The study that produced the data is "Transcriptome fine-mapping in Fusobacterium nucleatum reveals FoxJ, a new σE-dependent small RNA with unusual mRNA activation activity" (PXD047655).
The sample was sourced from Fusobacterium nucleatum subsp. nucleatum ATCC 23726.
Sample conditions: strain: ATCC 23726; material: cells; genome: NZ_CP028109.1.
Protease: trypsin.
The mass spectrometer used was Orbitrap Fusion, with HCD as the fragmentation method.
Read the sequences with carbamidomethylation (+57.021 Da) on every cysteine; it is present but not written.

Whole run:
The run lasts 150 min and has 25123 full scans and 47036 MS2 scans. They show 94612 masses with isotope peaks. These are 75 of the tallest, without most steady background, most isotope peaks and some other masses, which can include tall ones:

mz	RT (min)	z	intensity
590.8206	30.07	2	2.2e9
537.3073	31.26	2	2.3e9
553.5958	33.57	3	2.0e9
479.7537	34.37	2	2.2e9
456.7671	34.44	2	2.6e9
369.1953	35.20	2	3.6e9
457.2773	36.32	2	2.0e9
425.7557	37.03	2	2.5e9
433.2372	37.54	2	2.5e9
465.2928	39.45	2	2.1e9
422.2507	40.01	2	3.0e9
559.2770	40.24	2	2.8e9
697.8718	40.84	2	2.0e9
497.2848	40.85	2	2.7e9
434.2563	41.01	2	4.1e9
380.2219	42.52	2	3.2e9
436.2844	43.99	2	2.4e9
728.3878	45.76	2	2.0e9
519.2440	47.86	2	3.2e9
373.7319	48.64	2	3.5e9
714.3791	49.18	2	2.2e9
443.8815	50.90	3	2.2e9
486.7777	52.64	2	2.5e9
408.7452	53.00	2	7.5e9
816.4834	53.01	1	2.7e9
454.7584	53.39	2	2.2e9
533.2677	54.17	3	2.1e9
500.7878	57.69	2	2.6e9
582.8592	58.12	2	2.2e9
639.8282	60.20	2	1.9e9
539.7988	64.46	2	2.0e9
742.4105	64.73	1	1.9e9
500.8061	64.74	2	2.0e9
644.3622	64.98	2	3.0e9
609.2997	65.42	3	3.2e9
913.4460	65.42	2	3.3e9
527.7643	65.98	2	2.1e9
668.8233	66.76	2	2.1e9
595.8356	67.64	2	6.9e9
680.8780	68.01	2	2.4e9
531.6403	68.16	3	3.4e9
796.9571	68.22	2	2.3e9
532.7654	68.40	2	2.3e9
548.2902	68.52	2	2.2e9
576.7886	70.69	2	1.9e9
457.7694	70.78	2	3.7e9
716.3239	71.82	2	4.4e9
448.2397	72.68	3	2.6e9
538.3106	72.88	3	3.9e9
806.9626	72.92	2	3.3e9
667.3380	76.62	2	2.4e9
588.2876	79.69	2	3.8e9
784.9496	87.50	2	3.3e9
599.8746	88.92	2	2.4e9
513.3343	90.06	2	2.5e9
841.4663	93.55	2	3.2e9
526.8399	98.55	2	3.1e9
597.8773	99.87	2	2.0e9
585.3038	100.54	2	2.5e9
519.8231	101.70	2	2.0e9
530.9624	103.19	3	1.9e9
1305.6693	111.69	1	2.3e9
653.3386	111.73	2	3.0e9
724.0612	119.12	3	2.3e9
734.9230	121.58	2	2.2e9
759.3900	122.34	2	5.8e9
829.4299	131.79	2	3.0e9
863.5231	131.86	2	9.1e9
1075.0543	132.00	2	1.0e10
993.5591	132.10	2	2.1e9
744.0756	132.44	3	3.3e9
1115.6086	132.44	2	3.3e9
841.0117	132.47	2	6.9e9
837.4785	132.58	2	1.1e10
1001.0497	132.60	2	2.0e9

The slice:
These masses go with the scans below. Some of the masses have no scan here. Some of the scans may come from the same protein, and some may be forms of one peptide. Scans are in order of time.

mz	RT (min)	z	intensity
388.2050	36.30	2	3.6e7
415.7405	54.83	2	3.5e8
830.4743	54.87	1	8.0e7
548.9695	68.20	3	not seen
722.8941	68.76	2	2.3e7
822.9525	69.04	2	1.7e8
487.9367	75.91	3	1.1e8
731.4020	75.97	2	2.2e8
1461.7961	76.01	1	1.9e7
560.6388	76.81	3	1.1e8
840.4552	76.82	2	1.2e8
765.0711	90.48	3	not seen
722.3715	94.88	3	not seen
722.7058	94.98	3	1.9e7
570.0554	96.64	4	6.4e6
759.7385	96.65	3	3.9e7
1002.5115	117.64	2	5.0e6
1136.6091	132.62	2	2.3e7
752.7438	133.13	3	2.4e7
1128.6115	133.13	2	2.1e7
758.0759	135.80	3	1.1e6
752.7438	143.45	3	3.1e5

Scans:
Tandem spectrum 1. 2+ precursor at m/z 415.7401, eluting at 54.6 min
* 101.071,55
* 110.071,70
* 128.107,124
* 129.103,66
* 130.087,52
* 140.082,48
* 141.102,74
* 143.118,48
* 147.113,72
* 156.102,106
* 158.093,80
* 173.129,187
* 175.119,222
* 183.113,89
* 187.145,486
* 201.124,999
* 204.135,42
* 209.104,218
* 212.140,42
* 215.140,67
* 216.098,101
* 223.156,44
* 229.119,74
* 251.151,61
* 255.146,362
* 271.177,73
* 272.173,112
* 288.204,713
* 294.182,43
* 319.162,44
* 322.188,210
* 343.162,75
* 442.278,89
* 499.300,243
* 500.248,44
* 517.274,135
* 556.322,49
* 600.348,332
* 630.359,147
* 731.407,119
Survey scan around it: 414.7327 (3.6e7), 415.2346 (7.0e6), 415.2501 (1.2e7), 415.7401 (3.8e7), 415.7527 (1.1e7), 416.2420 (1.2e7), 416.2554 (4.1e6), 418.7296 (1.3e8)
Rank 1: VTINDLR
Certainty: secure, 99%
Fragment matches: 158.093 y1-17, 173.129 a2, 175.119 y1, 183.113 b2-18, 187.145 internal TI-28, 201.124 b2, 215.140 internal TI, 229.119 internal DL, 271.177 y2-17, 288.204 y2, 343.162 internal IND, 500.248 y4-17, 517.274 y4, 630.359 y5, 731.407 y6

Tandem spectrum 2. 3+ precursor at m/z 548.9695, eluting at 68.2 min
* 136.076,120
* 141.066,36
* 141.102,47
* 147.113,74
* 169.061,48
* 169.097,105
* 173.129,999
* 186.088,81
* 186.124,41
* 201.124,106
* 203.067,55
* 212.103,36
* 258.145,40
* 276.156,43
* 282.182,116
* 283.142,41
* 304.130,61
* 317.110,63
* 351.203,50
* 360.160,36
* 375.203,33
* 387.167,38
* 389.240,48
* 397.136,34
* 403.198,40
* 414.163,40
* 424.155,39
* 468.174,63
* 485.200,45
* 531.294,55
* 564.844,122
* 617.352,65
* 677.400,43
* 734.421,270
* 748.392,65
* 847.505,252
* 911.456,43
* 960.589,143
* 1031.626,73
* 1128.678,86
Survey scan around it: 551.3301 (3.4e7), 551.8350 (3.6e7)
Rank 1: SISDNPALLGKPTGFK
Certainty: secure, 99%
Fragment matches: 141.102 internal PA-28, 147.113 y1, 169.097 internal PA, 173.129 a2, 186.124 internal GK, 201.124 b2, 203.067 internal SD, 212.103 internal NP, 282.182 internal PAL, 283.142 internal NPA, 317.110 internal SDN, 351.203 y3, 403.198 internal PTGF, 414.163 internal SDNP, 531.294 y5-18, 564.844 y11(2+), 677.400 y6, 734.421 y7, 847.505 y8, 960.589 y9, 1031.626 y10, 1128.678 y11

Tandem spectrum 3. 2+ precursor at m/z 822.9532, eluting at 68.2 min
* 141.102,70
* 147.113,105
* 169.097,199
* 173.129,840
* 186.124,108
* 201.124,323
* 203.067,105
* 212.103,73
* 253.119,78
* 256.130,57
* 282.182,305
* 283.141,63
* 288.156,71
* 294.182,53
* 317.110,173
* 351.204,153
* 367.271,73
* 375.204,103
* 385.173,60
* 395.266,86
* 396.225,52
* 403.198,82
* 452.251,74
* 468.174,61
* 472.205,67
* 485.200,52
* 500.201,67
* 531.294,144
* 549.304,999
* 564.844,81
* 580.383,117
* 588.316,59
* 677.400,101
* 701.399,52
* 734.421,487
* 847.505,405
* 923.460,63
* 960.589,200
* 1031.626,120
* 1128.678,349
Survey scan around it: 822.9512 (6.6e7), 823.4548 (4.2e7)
The same neutral mass as scan 2, at another charge and at about the same time. Recurring here: that scan's y3, y6, y7, y8, y9, y10, y11 and y11(2+).
Rank 1: SISDNPALLGKPTGFK
Certainty: secure, 99%
Fragment matches: 141.102 internal PA-28, 147.113 y1, 169.097 internal PA, 173.129 a2, 186.124 internal GK, 201.124 b2, 203.067 internal SD, 212.103 internal NP, 256.130 internal PTG, 282.182 internal PAL, 283.141 internal NPA, 288.156 b3, 294.182 y2, 317.110 internal SDN, 351.204 y3, 385.173 b4-18, 395.266 internal PALL, 396.225 internal NPAL, 403.198 internal PTGF, 452.251 y4, 500.201 b5-17, 531.294 y5-18, 549.304 y5, 564.844 y11(2+), 580.383 internal PALLGK, 677.400 y6, 734.421 y7, 847.505 y8, 960.589 y9, 1031.626 y10, 1128.678 y11

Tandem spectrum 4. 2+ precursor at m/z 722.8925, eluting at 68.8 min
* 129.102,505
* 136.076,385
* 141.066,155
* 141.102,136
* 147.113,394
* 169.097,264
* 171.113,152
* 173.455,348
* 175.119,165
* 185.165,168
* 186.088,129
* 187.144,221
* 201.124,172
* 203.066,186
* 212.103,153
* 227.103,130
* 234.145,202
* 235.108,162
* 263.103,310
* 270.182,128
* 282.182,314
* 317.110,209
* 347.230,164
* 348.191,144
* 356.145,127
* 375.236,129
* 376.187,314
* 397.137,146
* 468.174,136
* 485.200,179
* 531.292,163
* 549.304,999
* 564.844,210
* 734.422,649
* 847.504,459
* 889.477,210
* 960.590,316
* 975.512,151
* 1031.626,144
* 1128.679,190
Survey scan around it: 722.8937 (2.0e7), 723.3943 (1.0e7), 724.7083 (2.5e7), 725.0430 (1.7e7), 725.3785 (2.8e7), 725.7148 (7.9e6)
Against scan 2, the neutral mass is about 200.12 Da lighter. Recurring here: that scan's y1, y7, y8, y9, y10, y11 and y11(2+).
Rank 1: SDNPALLGKPTGFK
Certainty: secure, 99%
Fragment matches: 129.102 y1-18, 141.102 internal PA-28, 147.113 y1, 169.097 internal PA, 171.113 internal LG, 203.066 b2, 212.103 internal NP, 282.182 internal PAL, 317.110 b3, 397.137 b4-17, 468.174 b5-17, 485.200 b5, 531.292 y5-18, 549.304 y5, 564.844 y11(2+), 734.422 y7, 847.504 y8, 960.590 y9, 1031.626 y10, 1128.679 y11

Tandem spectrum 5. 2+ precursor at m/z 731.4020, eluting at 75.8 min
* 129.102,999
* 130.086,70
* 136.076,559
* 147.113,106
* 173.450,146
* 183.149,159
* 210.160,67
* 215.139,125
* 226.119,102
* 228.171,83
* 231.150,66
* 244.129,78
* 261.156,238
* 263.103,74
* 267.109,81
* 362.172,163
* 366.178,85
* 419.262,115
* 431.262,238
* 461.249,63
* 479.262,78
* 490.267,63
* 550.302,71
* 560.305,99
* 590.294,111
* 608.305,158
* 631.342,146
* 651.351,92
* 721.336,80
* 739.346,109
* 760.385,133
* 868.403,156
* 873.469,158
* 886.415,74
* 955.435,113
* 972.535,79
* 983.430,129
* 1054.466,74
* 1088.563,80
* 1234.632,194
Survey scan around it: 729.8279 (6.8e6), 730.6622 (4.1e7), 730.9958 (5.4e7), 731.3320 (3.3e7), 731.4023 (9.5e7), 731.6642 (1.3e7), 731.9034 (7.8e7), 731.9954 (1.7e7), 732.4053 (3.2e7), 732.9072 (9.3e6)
Rank 1: KVFDVIEAEGLNK
Certainty: secure, 99%
Fragment matches: 129.102 y1-18, 130.086 y1-17, 147.113 y1, 210.160 b2-18, 228.171 b2, 244.129 y2-17, 261.156 y2, 362.172 internal VFD, 431.262 y4, 490.267 b4, 560.305 y5, 631.342 y6, 760.385 y7, 873.469 y8, 972.535 y9, 1088.563 b10, 1234.632 y11
Likely co-fragmented peptide: EIVHEMFSYADGCTMSGKK (3+, m/z 730.66): 419.262 y4, 479.262 b4, 550.302 y5, 608.305 b5, 651.351 y6, 739.346 b6, 868.403 y8, 886.415 b7, 983.430 y9, 1054.466 y10

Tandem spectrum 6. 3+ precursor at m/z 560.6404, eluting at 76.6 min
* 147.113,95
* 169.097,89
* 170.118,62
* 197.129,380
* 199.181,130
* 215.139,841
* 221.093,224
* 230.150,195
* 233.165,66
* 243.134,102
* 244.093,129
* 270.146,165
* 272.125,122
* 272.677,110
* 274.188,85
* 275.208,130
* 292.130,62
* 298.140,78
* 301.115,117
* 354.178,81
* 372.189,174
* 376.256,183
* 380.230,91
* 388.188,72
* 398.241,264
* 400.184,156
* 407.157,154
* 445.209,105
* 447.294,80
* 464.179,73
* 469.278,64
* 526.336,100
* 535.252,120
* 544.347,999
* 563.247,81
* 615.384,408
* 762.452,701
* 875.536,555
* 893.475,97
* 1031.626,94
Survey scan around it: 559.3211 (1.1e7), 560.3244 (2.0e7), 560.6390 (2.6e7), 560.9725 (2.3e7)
Rank 1: EIYGADGVIFAPATKK
Certainty: secure, 99%
Fragment matches: 147.113 y1, 169.097 internal AP, 215.139 a2, 221.093 internal YG, 230.150 internal TK, 243.134 b2, 244.093 internal GAD, 270.146 internal PAT, 272.125 internal DGV, 272.677 y5(2+), 275.208 y2, 292.130 internal YGA, 301.115 internal GADG, 376.256 y3, 388.188 b3-18, 398.241 internal PATK, 407.157 internal YGAD, 445.209 b4-18, 447.294 y4, 526.336 y5-18, 544.347 y5, 615.384 y6, 762.452 y7, 875.536 y8, 1031.626 y10

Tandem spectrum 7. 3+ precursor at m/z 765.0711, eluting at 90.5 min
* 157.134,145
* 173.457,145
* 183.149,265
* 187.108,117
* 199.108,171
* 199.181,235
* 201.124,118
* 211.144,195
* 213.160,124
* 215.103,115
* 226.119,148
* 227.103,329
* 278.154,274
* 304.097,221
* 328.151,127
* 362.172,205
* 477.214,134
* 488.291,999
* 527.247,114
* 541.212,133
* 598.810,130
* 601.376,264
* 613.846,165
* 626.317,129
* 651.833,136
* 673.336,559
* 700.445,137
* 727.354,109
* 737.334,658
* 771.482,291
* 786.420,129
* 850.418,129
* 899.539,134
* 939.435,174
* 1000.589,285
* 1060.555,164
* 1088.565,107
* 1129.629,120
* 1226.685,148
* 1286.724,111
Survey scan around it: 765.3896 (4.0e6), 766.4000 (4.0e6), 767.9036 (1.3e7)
Rank 1: KVFDVIEAEGLNKLPVCM(+15.99)SK
Certainty: uncertain, 60%
Next best: none of these - uncertain, 40%
Fragment matches: 211.144 b2-17, 477.214 y4-64, 541.212 y4, 673.336 y6-64, 737.334 y6, 786.420 y7-64, 850.418 y7, 1088.565 b10
Likely co-fragmented peptide: MGDPETQAVLPLMK (2+, m/z 765.39): 278.154 y2, 304.097 b3, 488.291 y4, 601.376 y5, 700.445 y6, 771.482 y7, 899.539 y8, 1000.589 y9, 1129.629 y10, 1226.685 y11

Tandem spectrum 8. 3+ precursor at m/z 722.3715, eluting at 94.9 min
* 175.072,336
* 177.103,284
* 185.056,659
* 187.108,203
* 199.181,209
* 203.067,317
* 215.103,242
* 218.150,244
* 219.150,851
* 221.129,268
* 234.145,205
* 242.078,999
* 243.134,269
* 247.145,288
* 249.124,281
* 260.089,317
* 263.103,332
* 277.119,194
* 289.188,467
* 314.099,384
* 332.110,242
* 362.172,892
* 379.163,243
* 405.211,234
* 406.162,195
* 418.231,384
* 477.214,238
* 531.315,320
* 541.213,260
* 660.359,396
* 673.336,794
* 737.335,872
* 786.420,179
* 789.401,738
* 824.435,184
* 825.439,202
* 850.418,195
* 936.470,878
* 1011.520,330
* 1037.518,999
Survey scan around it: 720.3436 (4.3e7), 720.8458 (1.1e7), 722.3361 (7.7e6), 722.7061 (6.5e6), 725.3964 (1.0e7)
Rank 1: VFDVIEAEGLNKLPVCM(+15.99)SK
Certainty: probable, 90%
Fragment matches: 219.150 a2, 234.145 y2, 247.145 b2, 362.172 b3, 477.214 y4-64, 541.213 y4, 673.336 y6-64, 737.335 y6, 786.420 y7-64, 850.418 y7

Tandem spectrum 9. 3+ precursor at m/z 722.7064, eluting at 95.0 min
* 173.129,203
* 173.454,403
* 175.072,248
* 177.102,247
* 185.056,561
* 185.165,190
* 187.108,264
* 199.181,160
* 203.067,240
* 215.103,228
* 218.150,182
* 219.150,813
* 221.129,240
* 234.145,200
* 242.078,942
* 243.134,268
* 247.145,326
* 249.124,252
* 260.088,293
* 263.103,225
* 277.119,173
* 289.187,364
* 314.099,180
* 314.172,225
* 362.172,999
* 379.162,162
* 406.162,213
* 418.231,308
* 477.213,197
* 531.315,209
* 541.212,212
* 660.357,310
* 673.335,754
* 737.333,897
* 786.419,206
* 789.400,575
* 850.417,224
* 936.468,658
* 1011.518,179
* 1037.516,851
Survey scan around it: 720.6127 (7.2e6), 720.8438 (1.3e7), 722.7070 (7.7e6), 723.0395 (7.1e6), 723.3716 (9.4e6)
Rank 1: VFDVIEAEGLNKLPVCM(+15.99)SK picked at isotope +1
Certainty: probable, 90%
Fragment matches: 219.150 a2, 234.145 y2, 247.145 b2, 314.172 internal IEA, 362.172 b3, 477.213 y4-64, 541.212 y4, 673.335 y6-64, 737.333 y6, 786.419 y7-64, 850.417 y7

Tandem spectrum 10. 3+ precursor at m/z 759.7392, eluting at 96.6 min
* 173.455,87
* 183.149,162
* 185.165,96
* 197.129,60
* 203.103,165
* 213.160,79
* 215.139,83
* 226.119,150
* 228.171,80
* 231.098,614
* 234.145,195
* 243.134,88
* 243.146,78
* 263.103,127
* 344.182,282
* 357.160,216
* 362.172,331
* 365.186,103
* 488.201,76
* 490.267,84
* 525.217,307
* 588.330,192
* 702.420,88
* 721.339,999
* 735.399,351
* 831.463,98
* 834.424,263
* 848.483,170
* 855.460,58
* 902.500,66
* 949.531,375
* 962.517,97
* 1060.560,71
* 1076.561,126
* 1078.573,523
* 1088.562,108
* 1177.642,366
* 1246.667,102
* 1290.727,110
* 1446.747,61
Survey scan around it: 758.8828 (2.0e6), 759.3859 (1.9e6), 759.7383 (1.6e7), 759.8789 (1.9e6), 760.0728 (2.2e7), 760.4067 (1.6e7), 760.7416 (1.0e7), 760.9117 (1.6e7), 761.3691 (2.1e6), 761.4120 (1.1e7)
Against scan 5, the neutral mass is about 815.41 Da heavier. Shared peaks include that scan's b2, b4 and b10. Shifted by that mass: that scan's y1 to 962.517 (y8 here), y2 to 1076.561 (y9 here), y4 to 1246.667 (y11 here), y6 to 1446.747 (y13 here).
Rank 1: KVFDVIEAEGLNKLPVCMSK
Certainty: secure, 99%
Fragment matches: 228.171 b2, 234.145 y2, 357.160 internal PVC, 362.172 internal VFD, 365.186 y3, 488.201 internal PVCM, 490.267 b4, 525.217 y4, 702.420 b6, 721.339 y6, 831.463 b7, 834.424 y7, 902.500 b8, 962.517 y8, 1076.561 y9, 1088.562 b10, 1246.667 y11, 1446.747 y13

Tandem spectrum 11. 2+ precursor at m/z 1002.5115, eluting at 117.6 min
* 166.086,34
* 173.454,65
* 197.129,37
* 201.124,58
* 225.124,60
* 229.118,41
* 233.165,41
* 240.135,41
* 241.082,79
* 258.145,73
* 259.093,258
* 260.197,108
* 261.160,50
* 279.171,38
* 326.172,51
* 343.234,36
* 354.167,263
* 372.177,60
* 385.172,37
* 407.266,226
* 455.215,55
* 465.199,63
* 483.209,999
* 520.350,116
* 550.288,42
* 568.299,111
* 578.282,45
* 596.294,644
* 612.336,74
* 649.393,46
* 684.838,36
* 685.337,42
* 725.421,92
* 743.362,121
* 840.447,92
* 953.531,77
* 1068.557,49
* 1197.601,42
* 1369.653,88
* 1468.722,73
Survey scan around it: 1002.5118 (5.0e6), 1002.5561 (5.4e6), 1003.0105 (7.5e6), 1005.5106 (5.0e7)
Rank 1: KPSAEVIDIDEN(+0.98)GVISGLF
Certainty: probable, 95%
Fragment matches: 166.086 y1, 261.160 y2-18, 279.171 y2, 612.336 b6, 725.421 b7, 840.447 b8, 953.531 b9, 1068.557 b10, 1197.601 b11, 1369.653 b13, 1468.722 b14

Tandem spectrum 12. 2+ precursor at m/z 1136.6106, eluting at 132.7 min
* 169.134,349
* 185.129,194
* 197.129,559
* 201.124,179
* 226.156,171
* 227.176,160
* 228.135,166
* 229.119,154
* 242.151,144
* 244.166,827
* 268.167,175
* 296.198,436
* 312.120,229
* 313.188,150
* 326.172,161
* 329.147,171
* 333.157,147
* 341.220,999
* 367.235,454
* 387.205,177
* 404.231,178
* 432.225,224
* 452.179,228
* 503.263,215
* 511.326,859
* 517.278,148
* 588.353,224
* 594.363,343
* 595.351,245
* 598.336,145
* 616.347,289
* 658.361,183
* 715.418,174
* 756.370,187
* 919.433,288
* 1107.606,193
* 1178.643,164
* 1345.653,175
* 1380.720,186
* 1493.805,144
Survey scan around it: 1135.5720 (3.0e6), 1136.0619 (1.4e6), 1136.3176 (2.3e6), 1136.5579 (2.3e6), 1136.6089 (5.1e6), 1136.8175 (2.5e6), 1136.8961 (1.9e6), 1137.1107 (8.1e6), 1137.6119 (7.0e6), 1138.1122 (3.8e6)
Rank 1: LAVGAGFVIAMAGDIIDM(+15.99)PGLPK
Certainty: favoured, 80%
Next best: LAVGAGFVIAM(+15.99)AGDIIDMPGLPK - outside chance, 10%
Same sequence; the site is what is uncertain.
Fragment matches for the first candidate: 185.129 b2, 226.156 y2-18, 228.135 internal AVG, 244.166 y2, 268.167 internal PGL, 333.157 internal GAGF, 341.220 b4, 387.205 internal IAMA, 511.326 y5, 588.353 a7, 594.363 y6-64, 598.336 b7-18, 616.347 b7, 658.361 y6, 715.418 b8, 1107.606 y11-64, 1178.643 y12-64, 1380.720 y14-64, 1493.805 y15-64

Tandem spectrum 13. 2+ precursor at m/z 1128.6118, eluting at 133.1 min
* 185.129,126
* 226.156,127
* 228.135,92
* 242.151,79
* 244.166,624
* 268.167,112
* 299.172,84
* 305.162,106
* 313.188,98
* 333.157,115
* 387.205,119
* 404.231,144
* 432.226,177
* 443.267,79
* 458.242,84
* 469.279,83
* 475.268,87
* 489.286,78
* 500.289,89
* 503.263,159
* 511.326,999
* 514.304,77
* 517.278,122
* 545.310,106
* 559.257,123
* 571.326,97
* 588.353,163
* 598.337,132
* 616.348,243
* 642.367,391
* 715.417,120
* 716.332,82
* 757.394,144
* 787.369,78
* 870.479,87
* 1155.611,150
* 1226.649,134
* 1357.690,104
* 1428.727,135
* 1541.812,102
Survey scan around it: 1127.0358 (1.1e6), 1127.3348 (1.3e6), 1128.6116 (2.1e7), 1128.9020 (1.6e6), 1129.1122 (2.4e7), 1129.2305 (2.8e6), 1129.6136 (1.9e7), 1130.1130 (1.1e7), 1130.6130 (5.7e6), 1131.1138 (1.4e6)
Rank 1: LAVGAGFVIAMAGDIIDMPGLPK
Certainty: secure, 99%
Fragment matches: 185.129 b2, 226.156 y2-18, 228.135 internal AVG, 244.166 y2, 268.167 internal PGL, 299.172 internal AVGA, 333.157 internal GAGF, 387.205 internal IAMA, 469.279 b6, 511.326 y5, 588.353 a7, 598.337 b7-18, 616.348 b7, 642.367 y6, 715.417 b8, 757.394 y7, 870.479 y8, 1155.611 y11, 1226.649 y12, 1357.690 y13, 1428.727 y14, 1541.812 y15

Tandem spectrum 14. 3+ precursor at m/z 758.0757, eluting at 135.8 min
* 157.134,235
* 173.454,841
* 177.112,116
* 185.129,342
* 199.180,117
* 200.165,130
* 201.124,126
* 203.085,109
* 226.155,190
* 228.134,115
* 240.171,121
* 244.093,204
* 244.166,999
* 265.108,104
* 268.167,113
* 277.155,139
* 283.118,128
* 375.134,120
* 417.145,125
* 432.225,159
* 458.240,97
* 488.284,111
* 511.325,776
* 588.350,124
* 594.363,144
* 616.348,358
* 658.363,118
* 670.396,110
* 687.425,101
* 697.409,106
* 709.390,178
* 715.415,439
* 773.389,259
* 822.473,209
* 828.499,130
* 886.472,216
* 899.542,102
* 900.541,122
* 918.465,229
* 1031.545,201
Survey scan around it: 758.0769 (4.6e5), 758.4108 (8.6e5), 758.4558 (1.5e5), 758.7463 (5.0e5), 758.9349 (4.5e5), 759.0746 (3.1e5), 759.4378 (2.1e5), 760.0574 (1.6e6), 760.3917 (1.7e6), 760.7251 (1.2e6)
Relative to scan 13, this peptide measures about 16.00 Da heavier. Shared peaks include that scan's b2, b7, b8, y2 and y5. Moved by the same mass: that scan's y6 to 658.363, y7 to 773.389, y8 to 886.472.
Rank 1: LAVGAGFVIAMAGDIIDM(+15.99)PGLPK
Certainty: probable, 90%
Fragment matches: 157.134 a2, 185.129 b2, 203.085 internal AM, 226.155 y2-18, 228.134 internal AVG, 244.093 internal AGD, 244.166 y2, 268.167 internal PGL, 375.134 internal MAGD, 417.145 internal DM(+15.99)PG, 511.325 y5, 588.350 a7, 594.363 y6-64, 616.348 b7, 658.363 y6, 687.425 a8, 697.409 b8-18, 709.390 y7-64, 715.415 b8, 773.389 y7, 822.473 y8-64, 828.499 b9, 886.472 y8, 899.542 b10

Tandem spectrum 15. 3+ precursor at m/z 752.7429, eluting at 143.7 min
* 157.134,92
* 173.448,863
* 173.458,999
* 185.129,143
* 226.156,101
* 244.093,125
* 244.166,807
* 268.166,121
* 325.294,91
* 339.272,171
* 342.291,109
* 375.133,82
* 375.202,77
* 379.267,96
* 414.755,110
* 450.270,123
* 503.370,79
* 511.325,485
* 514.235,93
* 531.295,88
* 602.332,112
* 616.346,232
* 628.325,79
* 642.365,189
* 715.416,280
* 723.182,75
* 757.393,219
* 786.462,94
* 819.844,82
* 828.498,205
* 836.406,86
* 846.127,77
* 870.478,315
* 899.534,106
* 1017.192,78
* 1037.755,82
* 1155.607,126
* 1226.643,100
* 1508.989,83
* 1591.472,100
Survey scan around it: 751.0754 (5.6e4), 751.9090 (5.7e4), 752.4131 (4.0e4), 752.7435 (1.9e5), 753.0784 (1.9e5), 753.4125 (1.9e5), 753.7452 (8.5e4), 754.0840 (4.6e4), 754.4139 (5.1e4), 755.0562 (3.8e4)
The same neutral mass as scan 13, in a different charge state, but 11 min later. The peaks in common include scan 13's b8, y2, y5, y6, y7, y8, y11 and y12.
Rank 1: LAVGAGFVIAMAGDIIDMPGLPK
Certainty: secure, 99%
Fragment matches: 157.134 a2, 185.129 b2, 226.156 y2-18, 244.093 internal AGD, 244.166 y2, 268.166 internal PGL, 375.133 internal MAGD, 375.202 internal AGFV, 511.325 y5, 616.346 b7, 642.365 y6, 715.416 b8, 757.393 y7, 828.498 b9, 870.478 y8, 899.534 b10, 1155.607 y11, 1226.643 y12

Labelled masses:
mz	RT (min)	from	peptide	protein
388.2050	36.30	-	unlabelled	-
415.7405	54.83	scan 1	VTINDLR	fhs
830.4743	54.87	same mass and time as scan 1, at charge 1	VTINDLR	fhs
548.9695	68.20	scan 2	SISDNPALLGKPTGFK	fhs
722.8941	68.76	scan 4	SDNPALLGKPTGFK	fhs
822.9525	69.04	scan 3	SISDNPALLGKPTGFK	fhs
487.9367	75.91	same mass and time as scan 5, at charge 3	KVFDVIEAEGLNK	fhs
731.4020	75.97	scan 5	KVFDVIEAEGLNK	fhs
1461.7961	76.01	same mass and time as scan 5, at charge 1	KVFDVIEAEGLNK	fhs
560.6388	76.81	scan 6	EIYGADGVIFAPATKK	fhs
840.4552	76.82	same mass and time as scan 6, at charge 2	EIYGADGVIFAPATKK	fhs
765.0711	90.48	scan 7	KVFDVIEAEGLNKLPVCM(+15.99)SK (uncertain)	fhs, if the peptide is right
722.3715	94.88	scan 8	VFDVIEAEGLNKLPVCM(+15.99)SK	fhs
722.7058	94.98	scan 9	VFDVIEAEGLNKLPVCM(+15.99)SK picked at isotope +1	fhs
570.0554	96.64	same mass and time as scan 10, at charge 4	KVFDVIEAEGLNKLPVCMSK	fhs
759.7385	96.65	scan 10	KVFDVIEAEGLNKLPVCMSK	fhs
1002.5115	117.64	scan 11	KPSAEVIDIDEN(+0.98)GVISGLF	fhs
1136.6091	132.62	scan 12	LAVGAGFVIAMAGDIIDM(+15.99)PGLPK (site uncertain)	fhs
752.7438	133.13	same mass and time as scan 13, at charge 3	LAVGAGFVIAMAGDIIDMPGLPK	fhs
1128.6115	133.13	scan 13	LAVGAGFVIAMAGDIIDMPGLPK	fhs
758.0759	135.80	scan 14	LAVGAGFVIAMAGDIIDM(+15.99)PGLPK	fhs
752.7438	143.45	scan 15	LAVGAGFVIAMAGDIIDMPGLPK	fhs

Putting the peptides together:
- Scans 1, 2, 3, 4, 5, 6, 8, 9, 10, 11, 12, 13, 14 and 15: 9 peptides of Formate--tetrahydrofolate ligase (fhs, Q8RHF4). These scans cover residues 442-476 and 480-544 of its 544 residues. Scan 7 may belong here too.